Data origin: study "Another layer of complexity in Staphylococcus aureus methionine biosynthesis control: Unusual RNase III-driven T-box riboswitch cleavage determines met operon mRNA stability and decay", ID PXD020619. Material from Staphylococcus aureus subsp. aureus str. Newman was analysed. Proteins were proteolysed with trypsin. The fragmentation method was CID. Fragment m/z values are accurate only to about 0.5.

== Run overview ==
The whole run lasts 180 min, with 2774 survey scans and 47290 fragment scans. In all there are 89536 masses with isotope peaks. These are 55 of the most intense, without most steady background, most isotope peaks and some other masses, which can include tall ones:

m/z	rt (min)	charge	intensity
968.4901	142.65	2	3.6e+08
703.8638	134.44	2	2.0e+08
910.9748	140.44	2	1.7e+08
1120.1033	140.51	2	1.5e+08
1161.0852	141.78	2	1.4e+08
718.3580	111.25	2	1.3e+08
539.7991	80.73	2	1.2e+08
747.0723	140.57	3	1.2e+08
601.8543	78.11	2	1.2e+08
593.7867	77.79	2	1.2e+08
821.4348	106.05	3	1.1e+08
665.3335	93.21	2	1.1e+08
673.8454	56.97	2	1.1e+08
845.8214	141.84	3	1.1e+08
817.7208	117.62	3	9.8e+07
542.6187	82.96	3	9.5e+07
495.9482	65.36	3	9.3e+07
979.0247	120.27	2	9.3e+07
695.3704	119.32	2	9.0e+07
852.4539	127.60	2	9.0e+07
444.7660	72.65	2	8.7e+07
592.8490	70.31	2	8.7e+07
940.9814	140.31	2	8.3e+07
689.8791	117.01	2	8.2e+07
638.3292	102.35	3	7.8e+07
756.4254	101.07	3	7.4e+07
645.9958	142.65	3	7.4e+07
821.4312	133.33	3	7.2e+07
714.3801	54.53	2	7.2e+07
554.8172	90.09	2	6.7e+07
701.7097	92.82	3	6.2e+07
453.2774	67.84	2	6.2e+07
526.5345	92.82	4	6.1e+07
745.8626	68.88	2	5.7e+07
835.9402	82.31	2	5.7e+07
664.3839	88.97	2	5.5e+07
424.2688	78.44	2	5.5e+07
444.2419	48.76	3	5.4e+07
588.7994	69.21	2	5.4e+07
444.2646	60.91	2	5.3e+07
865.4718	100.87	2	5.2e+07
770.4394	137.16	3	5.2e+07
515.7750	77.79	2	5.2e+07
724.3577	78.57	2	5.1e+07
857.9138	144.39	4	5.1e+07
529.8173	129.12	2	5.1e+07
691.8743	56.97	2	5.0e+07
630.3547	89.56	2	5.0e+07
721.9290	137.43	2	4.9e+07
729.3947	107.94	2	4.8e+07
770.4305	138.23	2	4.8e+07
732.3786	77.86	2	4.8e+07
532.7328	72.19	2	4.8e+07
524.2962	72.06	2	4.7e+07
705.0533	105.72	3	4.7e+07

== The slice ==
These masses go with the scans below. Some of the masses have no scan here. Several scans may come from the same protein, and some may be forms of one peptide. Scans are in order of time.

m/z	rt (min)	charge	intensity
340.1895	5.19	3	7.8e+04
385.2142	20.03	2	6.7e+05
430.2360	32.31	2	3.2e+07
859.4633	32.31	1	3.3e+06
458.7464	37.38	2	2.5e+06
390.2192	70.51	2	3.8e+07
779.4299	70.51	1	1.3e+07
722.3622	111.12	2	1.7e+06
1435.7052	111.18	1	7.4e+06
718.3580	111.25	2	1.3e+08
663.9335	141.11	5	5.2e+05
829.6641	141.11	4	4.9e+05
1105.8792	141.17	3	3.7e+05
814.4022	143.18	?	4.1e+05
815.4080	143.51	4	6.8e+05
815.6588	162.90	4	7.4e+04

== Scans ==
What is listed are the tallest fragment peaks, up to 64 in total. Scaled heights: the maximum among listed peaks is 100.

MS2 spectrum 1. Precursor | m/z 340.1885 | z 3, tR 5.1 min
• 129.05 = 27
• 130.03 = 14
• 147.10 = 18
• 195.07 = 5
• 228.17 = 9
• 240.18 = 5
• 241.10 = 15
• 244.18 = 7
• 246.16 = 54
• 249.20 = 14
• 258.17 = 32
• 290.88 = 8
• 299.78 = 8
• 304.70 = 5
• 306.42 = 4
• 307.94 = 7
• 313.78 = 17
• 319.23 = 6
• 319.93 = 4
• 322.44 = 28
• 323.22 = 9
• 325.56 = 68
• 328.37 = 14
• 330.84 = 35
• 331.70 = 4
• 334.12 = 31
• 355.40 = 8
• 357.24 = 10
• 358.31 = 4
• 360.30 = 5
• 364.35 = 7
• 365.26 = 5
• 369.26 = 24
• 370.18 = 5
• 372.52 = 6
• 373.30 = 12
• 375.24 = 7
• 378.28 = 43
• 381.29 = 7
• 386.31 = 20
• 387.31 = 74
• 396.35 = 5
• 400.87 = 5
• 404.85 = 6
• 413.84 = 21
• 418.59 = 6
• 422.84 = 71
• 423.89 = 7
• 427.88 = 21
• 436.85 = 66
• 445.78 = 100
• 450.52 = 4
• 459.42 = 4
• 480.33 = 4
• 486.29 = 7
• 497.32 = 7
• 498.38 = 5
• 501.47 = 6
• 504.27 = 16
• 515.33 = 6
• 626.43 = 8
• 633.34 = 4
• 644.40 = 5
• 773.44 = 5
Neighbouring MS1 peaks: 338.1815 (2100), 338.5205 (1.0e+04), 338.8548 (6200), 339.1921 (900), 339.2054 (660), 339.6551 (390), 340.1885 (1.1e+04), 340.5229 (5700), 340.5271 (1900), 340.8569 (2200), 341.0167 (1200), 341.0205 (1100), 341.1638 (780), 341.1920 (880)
Top hit: TRKEEEVK
Confidence in the match: 0.99
Source protein: 5-methyltetrahydropteroyltriglutamate--homocysteine methyltransferase (metE, A6QE38)
Fragment matches:
• 129.05 = 27 n/a
• 130.03 = 14 n/a
• 147.10 = 18 y1
• 195.07 = 5 n/a
• 228.17 = 9 y2-H2O
• 240.18 = 5 b2-H2O
• 241.10 = 15 b2-NH3
• 244.18 = 7 n/a
• 246.16 = 54 y2
• 249.20 = 14 b4-H2O++
• 258.17 = 32 b2 or b4++
• 290.88 = 8 n/a
• 299.78 = 8 n/a
• 304.70 = 5 n/a
• 306.42 = 4 n/a
• 307.94 = 7 n/a
• 313.78 = 17 b5-H2O++
• 319.23 = 6 n/a
• 319.93 = 4 n/a
• 322.44 = 28 n/a
• 323.22 = 9 n/a
• 325.56 = 68 n/a
• 328.37 = 14 n/a
• 330.84 = 35 n/a
• 331.70 = 4 n/a
• 334.12 = 31 p-H2O+++
• 355.40 = 8 n/a
• 357.24 = 10 y3-H2O
• 358.31 = 4 n/a
• 360.30 = 5 n/a
• 364.35 = 7 n/a
• 365.26 = 5 n/a
• 369.26 = 24 b3-NH3
• 370.18 = 5 b3-NH3 isotope
• 372.52 = 6 n/a
• 373.30 = 12 n/a
• 375.24 = 7 y3
• 378.28 = 43 b6-H2O++
• 381.29 = 7 y6++
• 386.31 = 20 b3
• 387.31 = 74 b6++
• 396.35 = 5 n/a
• 400.87 = 5 n/a
• 404.85 = 6 n/a
• 413.84 = 21 n/a
• 418.59 = 6 n/a
• 422.84 = 71 n/a
• 423.89 = 7 n/a
• 427.88 = 21 b7-H2O++
• 436.85 = 66 b7++
• 445.78 = 100 n/a
• 450.52 = 4 n/a
• 459.42 = 4 y7++
• 480.33 = 4 n/a
• 486.29 = 7 y4-H2O
• 497.32 = 7 b4-H2O
• 498.38 = 5 n/a
• 501.47 = 6 n/a
• 504.27 = 16 y4
• 515.33 = 6 b4
• 626.43 = 8 n/a
• 633.34 = 4 y5
• 644.40 = 5 b5
• 773.44 = 5 b6

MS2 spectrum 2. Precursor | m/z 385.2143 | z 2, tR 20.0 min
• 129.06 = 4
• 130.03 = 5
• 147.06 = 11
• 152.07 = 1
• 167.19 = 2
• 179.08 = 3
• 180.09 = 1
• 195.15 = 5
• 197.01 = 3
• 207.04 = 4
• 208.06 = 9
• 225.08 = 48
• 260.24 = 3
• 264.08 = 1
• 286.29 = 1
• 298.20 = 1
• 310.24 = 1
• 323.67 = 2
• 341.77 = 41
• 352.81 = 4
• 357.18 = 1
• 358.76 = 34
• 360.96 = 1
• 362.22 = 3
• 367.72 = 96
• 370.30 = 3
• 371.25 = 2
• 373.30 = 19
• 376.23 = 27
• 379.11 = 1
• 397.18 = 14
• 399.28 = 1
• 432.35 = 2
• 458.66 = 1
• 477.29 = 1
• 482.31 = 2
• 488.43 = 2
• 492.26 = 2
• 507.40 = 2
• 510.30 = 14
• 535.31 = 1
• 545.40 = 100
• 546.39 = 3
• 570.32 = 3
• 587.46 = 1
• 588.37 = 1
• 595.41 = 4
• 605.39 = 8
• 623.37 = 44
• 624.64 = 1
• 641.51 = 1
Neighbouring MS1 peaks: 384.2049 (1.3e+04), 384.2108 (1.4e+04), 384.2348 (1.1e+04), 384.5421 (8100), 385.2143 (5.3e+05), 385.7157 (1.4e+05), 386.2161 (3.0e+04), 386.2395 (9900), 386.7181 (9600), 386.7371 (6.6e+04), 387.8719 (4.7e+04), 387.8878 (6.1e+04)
Top hit: SHGDLIK
Confidence in the match: 0.99
Source protein: 5-methyltetrahydropteroyltriglutamate--homocysteine methyltransferase (metE, A6QE38)
Fragment matches:
• 129.06 = 4 y1-H2O
• 130.03 = 5 y1-NH3
• 147.06 = 11 y1
• 152.07 = 1 n/a
• 167.19 = 2 n/a
• 179.08 = 3 n/a
• 180.09 = 1 n/a
• 195.15 = 5 n/a
• 197.01 = 3 n/a
• 207.04 = 4 b2-H2O
• 208.06 = 9 b2-NH3
• 225.08 = 48 b2
• 260.24 = 3 y2
• 264.08 = 1 n/a
• 286.29 = 1 n/a
• 298.20 = 1 n/a
• 310.24 = 1 n/a
• 323.67 = 2 n/a
• 341.77 = 41 y6++
• 352.81 = 4 n/a
• 357.18 = 1 n/a
• 358.76 = 34 n/a
• 360.96 = 1 n/a
• 362.22 = 3 n/a
• 367.72 = 96 n/a
• 370.30 = 3 n/a
• 371.25 = 2 n/a
• 373.30 = 19 y3
• 376.23 = 27 p-H2O++
• 379.11 = 1 n/a
• 397.18 = 14 b4
• 399.28 = 1 n/a
• 432.35 = 2 n/a
• 458.66 = 1 n/a
• 477.29 = 1 n/a
• 482.31 = 2 n/a
• 488.43 = 2 y4
• 492.26 = 2 n/a
• 507.40 = 2 n/a
• 510.30 = 14 b5
• 535.31 = 1 n/a
• 545.40 = 100 y5
• 546.39 = 3 y5 isotope
• 570.32 = 3 n/a
• 587.46 = 1 n/a
• 588.37 = 1 n/a
• 595.41 = 4 a6
• 605.39 = 8 b6-H2O
• 623.37 = 44 b6
• 624.64 = 1 n/a
• 641.51 = 1 n/a

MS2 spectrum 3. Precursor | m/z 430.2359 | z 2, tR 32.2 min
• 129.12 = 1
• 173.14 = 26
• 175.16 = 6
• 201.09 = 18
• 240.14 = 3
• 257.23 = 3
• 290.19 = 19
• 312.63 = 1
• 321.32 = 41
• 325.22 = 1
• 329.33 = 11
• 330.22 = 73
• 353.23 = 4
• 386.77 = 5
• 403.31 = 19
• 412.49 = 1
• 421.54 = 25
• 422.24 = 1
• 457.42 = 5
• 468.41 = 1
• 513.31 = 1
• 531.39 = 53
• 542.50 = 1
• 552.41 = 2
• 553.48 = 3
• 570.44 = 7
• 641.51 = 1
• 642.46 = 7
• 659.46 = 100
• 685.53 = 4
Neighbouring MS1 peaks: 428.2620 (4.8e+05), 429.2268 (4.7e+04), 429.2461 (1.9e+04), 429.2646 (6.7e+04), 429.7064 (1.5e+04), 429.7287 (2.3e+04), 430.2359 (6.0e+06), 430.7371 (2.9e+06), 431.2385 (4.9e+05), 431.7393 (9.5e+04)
Top hit: SLQQIDR
Confidence in the match: 0.99
Source protein: 5-methyltetrahydropteroyltriglutamate--homocysteine methyltransferase (metE, A6QE38)
Fragment matches:
• 129.12 = 1 n/a
• 173.14 = 26 a2
• 175.16 = 6 y1
• 201.09 = 18 b2
• 240.14 = 3 n/a
• 257.23 = 3 y4-H2O++
• 290.19 = 19 y2
• 312.63 = 1 n/a
• 321.32 = 41 y5-H2O++
• 325.22 = 1 n/a
• 329.33 = 11 b3
• 330.22 = 73 y5++
• 353.23 = 4 n/a
• 386.77 = 5 y6++
• 403.31 = 19 y3
• 412.49 = 1 n/a
• 421.54 = 25 p-H2O++
• 422.24 = 1 n/a
• 457.42 = 5 b4
• 468.41 = 1 n/a
• 513.31 = 1 n/a
• 531.39 = 53 y4
• 542.50 = 1 n/a
• 552.41 = 2 b5-H2O
• 553.48 = 3 b5-NH3
• 570.44 = 7 b5
• 641.51 = 1 n/a
• 642.46 = 7 y5-NH3
• 659.46 = 100 y5
• 685.53 = 4 b6

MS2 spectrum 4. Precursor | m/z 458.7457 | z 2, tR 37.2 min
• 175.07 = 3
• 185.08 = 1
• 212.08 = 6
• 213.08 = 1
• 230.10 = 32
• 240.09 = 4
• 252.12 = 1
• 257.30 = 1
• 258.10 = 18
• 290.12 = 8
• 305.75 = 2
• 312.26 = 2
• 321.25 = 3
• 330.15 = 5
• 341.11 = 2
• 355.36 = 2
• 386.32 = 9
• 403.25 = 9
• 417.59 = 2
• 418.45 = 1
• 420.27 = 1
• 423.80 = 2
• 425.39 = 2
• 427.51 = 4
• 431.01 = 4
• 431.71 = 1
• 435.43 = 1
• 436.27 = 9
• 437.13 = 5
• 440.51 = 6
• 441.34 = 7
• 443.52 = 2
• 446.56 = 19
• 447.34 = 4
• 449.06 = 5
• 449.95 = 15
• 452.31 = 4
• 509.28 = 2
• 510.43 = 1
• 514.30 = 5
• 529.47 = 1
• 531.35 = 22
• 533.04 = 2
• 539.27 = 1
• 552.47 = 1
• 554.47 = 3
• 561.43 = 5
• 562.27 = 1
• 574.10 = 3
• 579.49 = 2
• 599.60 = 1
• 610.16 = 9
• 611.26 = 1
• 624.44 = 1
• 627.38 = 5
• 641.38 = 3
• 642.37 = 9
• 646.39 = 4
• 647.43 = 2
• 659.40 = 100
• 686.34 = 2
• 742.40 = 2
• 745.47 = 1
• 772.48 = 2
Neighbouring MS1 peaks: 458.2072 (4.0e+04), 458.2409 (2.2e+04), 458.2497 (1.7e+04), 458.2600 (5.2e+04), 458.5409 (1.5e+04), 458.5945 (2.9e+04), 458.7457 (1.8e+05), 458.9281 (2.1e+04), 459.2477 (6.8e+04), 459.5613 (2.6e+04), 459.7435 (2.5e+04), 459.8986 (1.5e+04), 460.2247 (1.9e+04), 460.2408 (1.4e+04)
Relative to scan 3, this peptide measures about 57.02 Da heavier. Shared peaks include that scan's y1, y2, y3, y4 and y5. Moved by the same mass: scan 3's b2 to 258.10, b3 to 386.32, b5 to 627.38, b6 to 742.40.
Top hit: [Carbamidomethyl]-SLQQIDR
Confidence in the match: 0.80
Source protein: 5-methyltetrahydropteroyltriglutamate--homocysteine methyltransferase (metE, A6QE38), if the peptide is right
Fragment matches:
• 175.07 = 3 y1
• 185.08 = 1 n/a
• 212.08 = 6 n/a
• 213.08 = 1 n/a
• 230.10 = 32 a2
• 240.09 = 4 b2-H2O
• 252.12 = 1 n/a
• 257.30 = 1 n/a
• 258.10 = 18 b2
• 290.12 = 8 y2
• 305.75 = 2 n/a
• 312.26 = 2 n/a
• 321.25 = 3 n/a
• 330.15 = 5 n/a
• 341.11 = 2 n/a
• 355.36 = 2 n/a
• 386.32 = 9 b3
• 403.25 = 9 y3
• 417.59 = 2 n/a
• 418.45 = 1 n/a
• 420.27 = 1 n/a
• 423.80 = 2 n/a
• 425.39 = 2 n/a
• 427.51 = 4 n/a
• 431.01 = 4 n/a
• 431.71 = 1 n/a
• 435.43 = 1 n/a
• 436.27 = 9 n/a
• 437.13 = 5 n/a
• 440.51 = 6 n/a
• 441.34 = 7 n/a
• 443.52 = 2 n/a
• 446.56 = 19 n/a
• 447.34 = 4 n/a
• 449.06 = 5 n/a
• 449.95 = 15 p-H2O++
• 452.31 = 4 n/a
• 509.28 = 2 n/a
• 510.43 = 1 n/a
• 514.30 = 5 n/a
• 529.47 = 1 n/a
• 531.35 = 22 y4
• 533.04 = 2 n/a
• 539.27 = 1 n/a
• 552.47 = 1 n/a
• 554.47 = 3 n/a
• 561.43 = 5 n/a
• 562.27 = 1 n/a
• 574.10 = 3 n/a
• 579.49 = 2 n/a
• 599.60 = 1 n/a
• 610.16 = 9 n/a
• 611.26 = 1 n/a
• 624.44 = 1 n/a
• 627.38 = 5 b5
• 641.38 = 3 y5-H2O
• 642.37 = 9 y5-NH3
• 646.39 = 4 n/a
• 647.43 = 2 n/a
• 659.40 = 100 y5
• 686.34 = 2 n/a
• 742.40 = 2 b6
• 745.47 = 1 n/a
• 772.48 = 2 y6

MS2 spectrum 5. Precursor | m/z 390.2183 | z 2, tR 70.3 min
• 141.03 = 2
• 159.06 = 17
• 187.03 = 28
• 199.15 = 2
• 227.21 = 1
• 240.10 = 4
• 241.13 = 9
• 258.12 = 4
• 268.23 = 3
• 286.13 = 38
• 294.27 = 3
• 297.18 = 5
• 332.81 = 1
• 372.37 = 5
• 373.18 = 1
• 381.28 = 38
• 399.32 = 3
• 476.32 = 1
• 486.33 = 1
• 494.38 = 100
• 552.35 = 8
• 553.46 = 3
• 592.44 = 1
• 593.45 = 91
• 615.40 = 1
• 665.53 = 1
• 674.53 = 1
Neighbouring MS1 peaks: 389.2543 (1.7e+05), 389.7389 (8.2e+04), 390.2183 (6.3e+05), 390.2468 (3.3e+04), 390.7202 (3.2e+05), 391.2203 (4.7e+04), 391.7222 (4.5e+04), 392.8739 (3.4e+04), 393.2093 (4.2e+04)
Top hit: DAVLSFK
Confidence in the match: 0.99
Source protein: 5-methyltetrahydropteroyltriglutamate--homocysteine methyltransferase (metE, A6QE38)
Fragment matches:
• 141.03 = 2 n/a
• 159.06 = 17 a2
• 187.03 = 28 b2
• 199.15 = 2 n/a
• 227.21 = 1 n/a
• 240.10 = 4 n/a
• 241.13 = 9 n/a
• 258.12 = 4 a3
• 268.23 = 3 b3-H2O
• 286.13 = 38 b3
• 294.27 = 3 y2
• 297.18 = 5 y5++
• 332.81 = 1 n/a
• 372.37 = 5 n/a
• 373.18 = 1 n/a
• 381.28 = 38 n/a
• 399.32 = 3 b4
• 476.32 = 1 y4-H2O
• 486.33 = 1 b5
• 494.38 = 100 y4
• 552.35 = 8 n/a
• 553.46 = 3 n/a
• 592.44 = 1 n/a
• 593.45 = 91 y5
• 615.40 = 1 b6-H2O
• 665.53 = 1 n/a
• 674.53 = 1 n/a

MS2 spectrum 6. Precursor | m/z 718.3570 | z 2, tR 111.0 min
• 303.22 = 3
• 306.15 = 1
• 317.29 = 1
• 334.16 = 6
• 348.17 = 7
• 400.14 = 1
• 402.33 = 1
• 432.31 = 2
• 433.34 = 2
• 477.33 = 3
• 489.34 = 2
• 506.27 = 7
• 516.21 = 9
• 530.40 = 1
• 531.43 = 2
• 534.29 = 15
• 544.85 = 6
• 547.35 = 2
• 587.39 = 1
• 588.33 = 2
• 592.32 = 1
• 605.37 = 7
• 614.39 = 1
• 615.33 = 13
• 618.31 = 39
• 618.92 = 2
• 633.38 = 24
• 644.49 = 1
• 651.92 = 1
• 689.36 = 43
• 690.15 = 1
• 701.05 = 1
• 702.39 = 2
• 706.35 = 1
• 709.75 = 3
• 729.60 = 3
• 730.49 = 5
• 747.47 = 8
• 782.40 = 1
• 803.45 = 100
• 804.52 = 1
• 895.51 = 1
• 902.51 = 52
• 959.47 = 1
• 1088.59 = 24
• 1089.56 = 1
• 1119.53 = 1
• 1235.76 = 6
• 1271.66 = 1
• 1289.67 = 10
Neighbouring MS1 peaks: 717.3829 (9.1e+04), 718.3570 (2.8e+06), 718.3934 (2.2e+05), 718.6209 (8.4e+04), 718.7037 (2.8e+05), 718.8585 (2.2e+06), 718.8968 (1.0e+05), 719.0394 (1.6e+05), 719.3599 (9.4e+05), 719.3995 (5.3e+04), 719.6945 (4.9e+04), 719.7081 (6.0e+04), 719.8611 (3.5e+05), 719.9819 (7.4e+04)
Top hit: SLFWVNPDC[Carbamidomethyl]GLK
Confidence in the match: 0.99
Source protein: 5-methyltetrahydropteroyltriglutamate--homocysteine methyltransferase (metE, A6QE38)
Fragment matches:
• 303.22 = 3 n/a
• 306.15 = 1 n/a
• 317.29 = 1 y3
• 334.16 = 6 n/a
• 348.17 = 7 b3
• 400.14 = 1 n/a
• 402.33 = 1 n/a
• 432.31 = 2 n/a
• 433.34 = 2 n/a
• 477.33 = 3 y4
• 489.34 = 2 n/a
• 506.27 = 7 a4
• 516.21 = 9 b4-H2O
• 530.40 = 1 n/a
• 531.43 = 2 n/a
• 534.29 = 15 b4
• 544.85 = 6 y9++
• 547.35 = 2 n/a
• 587.39 = 1 n/a
• 588.33 = 2 n/a
• 592.32 = 1 y5
• 605.37 = 7 a5
• 614.39 = 1 n/a
• 615.33 = 13 b5-H2O
• 618.31 = 39 y10++
• 618.92 = 2 n/a
• 633.38 = 24 b5
• 644.49 = 1 n/a
• 651.92 = 1 n/a
• 689.36 = 43 y6
• 690.15 = 1 n/a
• 701.05 = 1 n/a
• 702.39 = 2 n/a
• 706.35 = 1 n/a
• 709.75 = 3 n/a
• 729.60 = 3 n/a
• 730.49 = 5 b6-NH3
• 747.47 = 8 b6
• 782.40 = 1 n/a
• 803.45 = 100 y7
• 804.52 = 1 y7 isotope
• 895.51 = 1 n/a
• 902.51 = 52 y8
• 959.47 = 1 n/a
• 1088.59 = 24 y9
• 1089.56 = 1 y9 isotope
• 1119.53 = 1 b9
• 1235.76 = 6 y10
• 1271.66 = 1 n/a
• 1289.67 = 10 b11

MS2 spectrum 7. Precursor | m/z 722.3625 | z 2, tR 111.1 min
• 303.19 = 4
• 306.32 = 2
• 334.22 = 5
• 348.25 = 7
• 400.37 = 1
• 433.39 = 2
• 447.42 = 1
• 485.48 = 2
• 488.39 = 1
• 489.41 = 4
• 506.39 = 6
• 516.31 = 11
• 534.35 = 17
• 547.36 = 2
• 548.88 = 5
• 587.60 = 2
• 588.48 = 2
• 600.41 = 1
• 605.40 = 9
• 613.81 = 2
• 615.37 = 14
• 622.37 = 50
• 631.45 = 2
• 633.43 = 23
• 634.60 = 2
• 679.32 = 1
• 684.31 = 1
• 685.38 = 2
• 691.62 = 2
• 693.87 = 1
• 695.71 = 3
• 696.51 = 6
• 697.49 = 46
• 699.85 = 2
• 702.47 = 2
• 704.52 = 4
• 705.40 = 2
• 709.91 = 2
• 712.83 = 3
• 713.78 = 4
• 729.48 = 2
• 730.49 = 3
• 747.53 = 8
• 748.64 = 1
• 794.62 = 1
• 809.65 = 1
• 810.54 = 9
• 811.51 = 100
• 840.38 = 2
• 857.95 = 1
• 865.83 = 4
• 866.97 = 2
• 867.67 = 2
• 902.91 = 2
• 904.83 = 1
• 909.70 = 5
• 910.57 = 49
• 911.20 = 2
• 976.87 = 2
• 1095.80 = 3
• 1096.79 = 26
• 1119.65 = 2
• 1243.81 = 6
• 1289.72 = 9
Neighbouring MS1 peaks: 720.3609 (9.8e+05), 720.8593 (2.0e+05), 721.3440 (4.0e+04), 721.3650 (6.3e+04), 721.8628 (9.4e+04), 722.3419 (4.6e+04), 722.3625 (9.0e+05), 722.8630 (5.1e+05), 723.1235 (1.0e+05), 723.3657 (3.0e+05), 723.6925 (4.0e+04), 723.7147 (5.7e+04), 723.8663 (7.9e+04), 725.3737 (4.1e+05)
Compared with scan 6, this peptide measures about 8.01 Da heavier. Recurring here: that scan's b3, b4, b5, b6, b9 and b11. Shifted by that mass: that scan's y4 to 485.48, y5 to 600.41, y6 to 697.49, y7 to 811.51, y8 to 910.57.
Top hit: SLFWVNPDC[Carbamidomethyl]GLK[Label:13C(6)15N(2)]
Confidence in the match: 0.99
Source protein: 5-methyltetrahydropteroyltriglutamate--homocysteine methyltransferase (metE, A6QE38)
Fragment matches:
• 303.19 = 4 n/a
• 306.32 = 2 n/a
• 334.22 = 5 n/a
• 348.25 = 7 b3
• 400.37 = 1 n/a
• 433.39 = 2 n/a
• 447.42 = 1 n/a
• 485.48 = 2 y4
• 488.39 = 1 n/a
• 489.41 = 4 n/a
• 506.39 = 6 a4
• 516.31 = 11 b4-H2O
• 534.35 = 17 b4
• 547.36 = 2 n/a
• 548.88 = 5 y9++
• 587.60 = 2 n/a
• 588.48 = 2 n/a
• 600.41 = 1 y5
• 605.40 = 9 a5
• 613.81 = 2 n/a
• 615.37 = 14 b5-H2O
• 622.37 = 50 y10++
• 631.45 = 2 n/a
• 633.43 = 23 b5
• 634.60 = 2 b5 isotope
• 679.32 = 1 n/a
• 684.31 = 1 n/a
• 685.38 = 2 n/a
• 691.62 = 2 n/a
• 693.87 = 1 n/a
• 695.71 = 3 n/a
• 696.51 = 6 n/a
• 697.49 = 46 y6
• 699.85 = 2 n/a
• 702.47 = 2 n/a
• 704.52 = 4 n/a
• 705.40 = 2 n/a
• 709.91 = 2 n/a
• 712.83 = 3 n/a
• 713.78 = 4 n/a
• 729.48 = 2 b6-H2O
• 730.49 = 3 b6-NH3
• 747.53 = 8 b6
• 748.64 = 1 b6 isotope
• 794.62 = 1 n/a
• 809.65 = 1 n/a
• 810.54 = 9 n/a
• 811.51 = 100 y7
• 840.38 = 2 n/a
• 857.95 = 1 n/a
• 865.83 = 4 n/a
• 866.97 = 2 n/a
• 867.67 = 2 n/a
• 902.91 = 2 n/a
• 904.83 = 1 n/a
• 909.70 = 5 n/a
• 910.57 = 49 y8
• 911.20 = 2 n/a
• 976.87 = 2 n/a
• 1095.80 = 3 n/a
• 1096.79 = 26 y9
• 1119.65 = 2 b9
• 1243.81 = 6 y10
• 1289.72 = 9 b11

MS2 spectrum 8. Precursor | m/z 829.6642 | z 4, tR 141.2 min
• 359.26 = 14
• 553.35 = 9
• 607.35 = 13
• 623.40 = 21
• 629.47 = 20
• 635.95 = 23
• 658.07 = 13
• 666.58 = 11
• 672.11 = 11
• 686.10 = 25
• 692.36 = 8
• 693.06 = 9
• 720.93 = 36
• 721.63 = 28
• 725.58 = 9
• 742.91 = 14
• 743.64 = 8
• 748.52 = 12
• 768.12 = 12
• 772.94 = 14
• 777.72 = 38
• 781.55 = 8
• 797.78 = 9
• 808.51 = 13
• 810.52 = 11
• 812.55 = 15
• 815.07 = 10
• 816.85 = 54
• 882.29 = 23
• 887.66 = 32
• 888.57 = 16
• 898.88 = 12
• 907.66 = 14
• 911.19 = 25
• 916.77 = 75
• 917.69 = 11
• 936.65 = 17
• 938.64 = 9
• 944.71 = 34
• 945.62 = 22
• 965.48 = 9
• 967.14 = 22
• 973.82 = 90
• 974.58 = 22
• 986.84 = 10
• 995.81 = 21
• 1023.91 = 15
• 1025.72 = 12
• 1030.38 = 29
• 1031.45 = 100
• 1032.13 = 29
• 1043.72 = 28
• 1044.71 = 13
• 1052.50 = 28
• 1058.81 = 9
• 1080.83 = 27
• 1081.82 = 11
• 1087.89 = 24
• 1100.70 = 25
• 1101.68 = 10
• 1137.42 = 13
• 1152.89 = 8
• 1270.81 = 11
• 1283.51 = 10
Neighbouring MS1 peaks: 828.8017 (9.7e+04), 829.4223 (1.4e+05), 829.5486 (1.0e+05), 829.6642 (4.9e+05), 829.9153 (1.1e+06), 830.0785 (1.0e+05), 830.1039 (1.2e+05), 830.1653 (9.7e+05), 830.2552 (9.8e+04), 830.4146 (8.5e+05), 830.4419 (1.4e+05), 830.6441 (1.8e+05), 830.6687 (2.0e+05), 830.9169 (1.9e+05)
Top hit: SHGDLIKDFEDINYDLGIGLGVYDIH[Carbamidomethyl]SPR
Confidence in the match: 0.85
Source protein: 5-methyltetrahydropteroyltriglutamate--homocysteine methyltransferase (metE, A6QE38)
Fragment matches:
• 359.26 = 14 y3
• 553.35 = 9 y4
• 607.35 = 13 n/a
• 623.40 = 21 b6
• 629.47 = 20 b11++
• 635.95 = 23 n/a
• 658.07 = 13 n/a
• 666.58 = 11 y5
• 672.11 = 11 n/a
• 686.10 = 25 b12++
• 692.36 = 8 n/a
• 693.06 = 9 n/a
• 720.93 = 36 y13++
• 721.63 = 28 n/a
• 725.58 = 9 n/a
• 742.91 = 14 n/a
• 743.64 = 8 n/a
• 748.52 = 12 n/a
• 768.12 = 12 n/a
• 772.94 = 14 n/a
• 777.72 = 38 y14++
• 781.55 = 8 y6
• 797.78 = 9 n/a
• 808.51 = 13 n/a
• 810.52 = 11 n/a
• 812.55 = 15 n/a
• 815.07 = 10 n/a
• 816.85 = 54 n/a
• 882.29 = 23 b15++
• 887.66 = 32 n/a
• 888.57 = 16 n/a
• 898.88 = 12 n/a
• 907.66 = 14 n/a
• 911.19 = 25 n/a
• 916.77 = 75 y16++
• 917.69 = 11 n/a
• 936.65 = 17 n/a
• 938.64 = 9 b16++
• 944.71 = 34 y7
• 945.62 = 22 y7 isotope
• 965.48 = 9 n/a
• 967.14 = 22 b17++
• 973.82 = 90 y17++
• 974.58 = 22 n/a
• 986.84 = 10 n/a
• 995.81 = 21 n/a
• 1023.91 = 15 b18++
• 1025.72 = 12 n/a
• 1030.38 = 29 y18++
• 1031.45 = 100 y27+++
• 1032.13 = 29 n/a
• 1043.72 = 28 y8
• 1044.71 = 13 y8 isotope
• 1052.50 = 28 b19++
• 1058.81 = 9 n/a
• 1080.83 = 27 n/a
• 1081.82 = 11 n/a
• 1087.89 = 24 y19++
• 1100.70 = 25 y9
• 1101.68 = 10 y9 isotope
• 1137.42 = 13 b21++
• 1152.89 = 8 n/a
• 1270.81 = 11 y11
• 1283.51 = 10 y22++

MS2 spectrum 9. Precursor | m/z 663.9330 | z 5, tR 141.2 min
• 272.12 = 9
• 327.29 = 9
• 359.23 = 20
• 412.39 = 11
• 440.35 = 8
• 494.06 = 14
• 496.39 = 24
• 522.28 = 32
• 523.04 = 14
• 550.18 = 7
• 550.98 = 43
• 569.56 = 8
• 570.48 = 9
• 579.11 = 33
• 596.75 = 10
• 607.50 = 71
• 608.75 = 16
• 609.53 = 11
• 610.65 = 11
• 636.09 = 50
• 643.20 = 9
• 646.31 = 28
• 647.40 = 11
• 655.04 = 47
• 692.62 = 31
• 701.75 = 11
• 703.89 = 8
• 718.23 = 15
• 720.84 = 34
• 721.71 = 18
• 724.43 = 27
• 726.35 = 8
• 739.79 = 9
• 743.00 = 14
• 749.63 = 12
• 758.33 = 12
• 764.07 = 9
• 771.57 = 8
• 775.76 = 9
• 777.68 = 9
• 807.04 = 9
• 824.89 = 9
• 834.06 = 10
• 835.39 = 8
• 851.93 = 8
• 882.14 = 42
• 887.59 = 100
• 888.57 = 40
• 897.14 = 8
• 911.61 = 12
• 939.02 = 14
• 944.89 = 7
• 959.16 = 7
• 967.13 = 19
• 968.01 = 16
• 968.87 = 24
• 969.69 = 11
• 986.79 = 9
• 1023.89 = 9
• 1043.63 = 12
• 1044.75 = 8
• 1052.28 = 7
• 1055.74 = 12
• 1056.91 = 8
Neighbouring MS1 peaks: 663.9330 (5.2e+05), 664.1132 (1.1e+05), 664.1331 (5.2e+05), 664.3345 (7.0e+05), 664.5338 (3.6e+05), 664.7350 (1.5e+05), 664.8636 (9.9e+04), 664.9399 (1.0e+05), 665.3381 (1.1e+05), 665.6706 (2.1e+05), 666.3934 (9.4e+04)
Top hit: none found

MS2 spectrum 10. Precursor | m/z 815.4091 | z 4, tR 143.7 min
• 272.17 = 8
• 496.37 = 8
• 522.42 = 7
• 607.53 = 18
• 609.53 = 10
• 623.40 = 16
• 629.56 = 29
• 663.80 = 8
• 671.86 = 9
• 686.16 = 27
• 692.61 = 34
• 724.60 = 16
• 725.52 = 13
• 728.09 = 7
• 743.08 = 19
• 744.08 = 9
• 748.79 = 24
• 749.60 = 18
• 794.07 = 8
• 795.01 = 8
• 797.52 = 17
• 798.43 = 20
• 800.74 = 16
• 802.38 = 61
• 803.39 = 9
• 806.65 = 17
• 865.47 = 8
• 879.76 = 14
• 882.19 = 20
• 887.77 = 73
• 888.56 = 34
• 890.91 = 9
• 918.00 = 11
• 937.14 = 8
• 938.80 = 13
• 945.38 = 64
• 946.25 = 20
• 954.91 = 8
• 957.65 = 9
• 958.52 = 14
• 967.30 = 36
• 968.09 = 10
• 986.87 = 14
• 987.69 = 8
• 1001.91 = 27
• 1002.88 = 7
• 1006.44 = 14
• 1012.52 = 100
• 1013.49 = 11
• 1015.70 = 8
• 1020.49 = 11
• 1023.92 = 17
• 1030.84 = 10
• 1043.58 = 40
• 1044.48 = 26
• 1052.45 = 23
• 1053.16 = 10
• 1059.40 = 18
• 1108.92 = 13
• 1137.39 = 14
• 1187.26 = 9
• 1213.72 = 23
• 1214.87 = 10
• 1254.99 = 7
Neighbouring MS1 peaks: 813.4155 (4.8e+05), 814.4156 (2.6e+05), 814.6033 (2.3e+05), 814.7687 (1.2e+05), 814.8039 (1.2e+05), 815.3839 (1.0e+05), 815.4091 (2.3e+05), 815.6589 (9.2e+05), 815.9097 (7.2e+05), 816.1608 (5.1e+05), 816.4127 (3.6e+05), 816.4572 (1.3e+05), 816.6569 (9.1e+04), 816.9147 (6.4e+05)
Compared with scan 8, this peptide measures about 57.02 Da lighter. Shared peaks include scan 8's b6, b11++, b12++, b15++, b16++, b17++, b18++ and b21++. Moved by the same mass: scan 8's y4 to 496.37, y5 to 609.53, y6 to 724.60, y9 to 1043.58, y11 to 1213.72.
Top hit: SHGDLIKDFEDINYDLGIGLGVYDIHSPR
Confidence in the match: 0.99
Source protein: 5-methyltetrahydropteroyltriglutamate--homocysteine methyltransferase (metE, A6QE38)
Fragment matches:
• 272.17 = 8 y2
• 496.37 = 8 y4
• 522.42 = 7 y9++
• 607.53 = 18 y11++
• 609.53 = 10 y5
• 623.40 = 16 b6
• 629.56 = 29 b11++
• 663.80 = 8 y12++
• 671.86 = 9 n/a
• 686.16 = 27 b12++
• 692.61 = 34 y13++
• 724.60 = 16 y6
• 725.52 = 13 n/a
• 728.09 = 7 n/a
• 743.08 = 19 b13++
• 744.08 = 9 n/a
• 748.79 = 24 n/a
• 749.60 = 18 n/a
• 794.07 = 8 n/a
• 795.01 = 8 n/a
• 797.52 = 17 n/a
• 798.43 = 20 n/a
• 800.74 = 16 n/a
• 802.38 = 61 n/a
• 803.39 = 9 n/a
• 806.65 = 17 y15++
• 865.47 = 8 n/a
• 879.76 = 14 n/a
• 882.19 = 20 b15++
• 887.77 = 73 y7 or y16++
• 888.56 = 34 n/a
• 890.91 = 9 n/a
• 918.00 = 11 n/a
• 937.14 = 8 n/a
• 938.80 = 13 b16++
• 945.38 = 64 y17++
• 946.25 = 20 n/a
• 954.91 = 8 n/a
• 957.65 = 9 n/a
• 958.52 = 14 n/a
• 967.30 = 36 b17++
• 968.09 = 10 n/a
• 986.87 = 14 n/a
• 987.69 = 8 n/a
• 1001.91 = 27 y18++
• 1002.88 = 7 n/a
• 1006.44 = 14 n/a
• 1012.52 = 100 y27+++
• 1013.49 = 11 n/a
• 1015.70 = 8 n/a
• 1020.49 = 11 n/a
• 1023.92 = 17 b18++
• 1030.84 = 10 n/a
• 1043.58 = 40 y9
• 1044.48 = 26 y9 isotope
• 1052.45 = 23 n/a
• 1053.16 = 10 n/a
• 1059.40 = 18 y19++
• 1108.92 = 13 b20++
• 1137.39 = 14 b21++
• 1187.26 = 9 n/a
• 1213.72 = 23 y11
• 1214.87 = 10 y11 isotope
• 1254.99 = 7 y22++

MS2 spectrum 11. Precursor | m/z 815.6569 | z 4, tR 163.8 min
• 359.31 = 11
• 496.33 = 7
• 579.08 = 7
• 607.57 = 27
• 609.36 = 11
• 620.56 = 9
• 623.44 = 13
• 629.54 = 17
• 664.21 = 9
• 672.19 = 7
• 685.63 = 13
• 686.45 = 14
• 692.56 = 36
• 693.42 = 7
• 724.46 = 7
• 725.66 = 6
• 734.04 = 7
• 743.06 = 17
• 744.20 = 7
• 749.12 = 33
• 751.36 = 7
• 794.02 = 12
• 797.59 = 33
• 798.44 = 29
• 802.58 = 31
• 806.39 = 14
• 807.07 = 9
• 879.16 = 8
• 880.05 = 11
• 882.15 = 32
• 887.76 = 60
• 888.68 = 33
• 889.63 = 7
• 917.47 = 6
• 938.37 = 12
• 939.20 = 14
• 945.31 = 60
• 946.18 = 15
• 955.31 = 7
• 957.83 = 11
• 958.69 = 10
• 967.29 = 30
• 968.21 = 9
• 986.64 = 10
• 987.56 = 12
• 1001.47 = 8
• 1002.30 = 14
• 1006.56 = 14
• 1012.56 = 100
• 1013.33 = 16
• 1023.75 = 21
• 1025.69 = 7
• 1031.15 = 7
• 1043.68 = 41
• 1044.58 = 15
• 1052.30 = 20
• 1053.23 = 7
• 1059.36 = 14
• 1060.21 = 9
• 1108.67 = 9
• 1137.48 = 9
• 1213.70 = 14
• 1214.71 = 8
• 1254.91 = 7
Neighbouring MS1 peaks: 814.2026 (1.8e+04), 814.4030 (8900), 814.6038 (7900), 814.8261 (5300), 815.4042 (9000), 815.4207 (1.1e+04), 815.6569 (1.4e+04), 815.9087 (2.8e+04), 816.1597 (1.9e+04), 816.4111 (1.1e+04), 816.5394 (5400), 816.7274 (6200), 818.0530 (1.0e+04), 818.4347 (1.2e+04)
Top hit: SHGDLIKDFEDINYDLGIGLGVYDIHSPR picked at isotope +1
Confidence in the match: 0.80
Lower-ranked matches: SHGDLIKDFEDIN[Deamidated]YDLGIGLGVYDIHSPR (0.05)
The extra dalton could be deamidation or an isotope peak.
Source protein: 5-methyltetrahydropteroyltriglutamate--homocysteine methyltransferase (metE, A6QE38)
Fragment matches, taking the likeliest candidate:
• 359.31 = 11 y3
• 496.33 = 7 y4
• 579.08 = 7 y10++
• 607.57 = 27 y11++
• 609.36 = 11 y5
• 620.56 = 9 n/a
• 623.44 = 13 b6
• 629.54 = 17 b11++
• 664.21 = 9 y12++
• 672.19 = 7 n/a
• 685.63 = 13 n/a
• 686.45 = 14 n/a
• 692.56 = 36 y13++
• 693.42 = 7 n/a
• 724.46 = 7 y6
• 725.66 = 6 n/a
• 734.04 = 7 n/a
• 743.06 = 17 b13++
• 744.20 = 7 n/a
• 749.12 = 33 y14++
• 751.36 = 7 b7
• 794.02 = 12 n/a
• 797.59 = 33 y15-H2O++
• 798.44 = 29 n/a
• 802.58 = 31 n/a
• 806.39 = 14 y15++
• 807.07 = 9 n/a
• 879.16 = 8 y16-H2O++
• 880.05 = 11 n/a
• 882.15 = 32 b15++
• 887.76 = 60 y7 or y16++
• 888.68 = 33 n/a
• 889.63 = 7 n/a
• 917.47 = 6 y24+++
• 938.37 = 12 n/a
• 939.20 = 14 n/a
• 945.31 = 60 y17++
• 946.18 = 15 n/a
• 955.31 = 7 n/a
• 957.83 = 11 n/a
• 958.69 = 10 n/a
• 967.29 = 30 b17++
• 968.21 = 9 n/a
• 986.64 = 10 y8
• 987.56 = 12 n/a
• 1001.47 = 8 y18++
• 1002.30 = 14 n/a
• 1006.56 = 14 n/a
• 1012.56 = 100 y27+++
• 1013.33 = 16 n/a
• 1023.75 = 21 b18++
• 1025.69 = 7 y9-H2O
• 1031.15 = 7 n/a
• 1043.68 = 41 y9
• 1044.58 = 15 y9 isotope
• 1052.30 = 20 b19++
• 1053.23 = 7 n/a
• 1059.36 = 14 y19++
• 1060.21 = 9 n/a
• 1108.67 = 9 b20++
• 1137.48 = 9 b21++
• 1213.70 = 14 y11
• 1214.71 = 8 y11 isotope
• 1254.91 = 7 y22++

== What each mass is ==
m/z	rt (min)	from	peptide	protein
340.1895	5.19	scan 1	TRKEEEVK	metE
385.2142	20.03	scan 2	SHGDLIK	metE
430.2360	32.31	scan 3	SLQQIDR	metE
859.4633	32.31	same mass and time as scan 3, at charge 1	SLQQIDR	metE
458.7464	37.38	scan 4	[Carbamidomethyl]-SLQQIDR (uncertain)	metE, if the peptide is right
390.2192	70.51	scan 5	DAVLSFK	metE
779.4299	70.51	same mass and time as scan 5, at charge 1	DAVLSFK	metE
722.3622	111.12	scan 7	SLFWVNPDC[Carbamidomethyl]GLK[Label:13C(6)15N(2)]	metE
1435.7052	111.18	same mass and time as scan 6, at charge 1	SLFWVNPDC[Carbamidomethyl]GLK	metE
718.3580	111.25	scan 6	SLFWVNPDC[Carbamidomethyl]GLK	metE
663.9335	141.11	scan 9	unassigned	-
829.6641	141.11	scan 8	SHGDLIKDFEDINYDLGIGLGVYDIH[Carbamidomethyl]SPR	metE
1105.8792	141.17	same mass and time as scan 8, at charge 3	SHGDLIKDFEDINYDLGIGLGVYDIH[Carbamidomethyl]SPR	metE
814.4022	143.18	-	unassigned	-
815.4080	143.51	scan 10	SHGDLIKDFEDINYDLGIGLGVYDIHSPR	metE
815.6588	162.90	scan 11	SHGDLIKDFEDINYDLGIGLGVYDIHSPR picked at isotope +1 (uncertain)	metE

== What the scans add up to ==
- Scans 1, 2, 3, 5, 6, 7, 8, 10 and 11: 6 peptides of 5-methyltetrahydropteroyltriglutamate--homocysteine methyltransferase (metE, A6QE38). These scans cover residues 609-615, 658-686 and 700-726 of its 742 residues. Scan 4 may belong here too.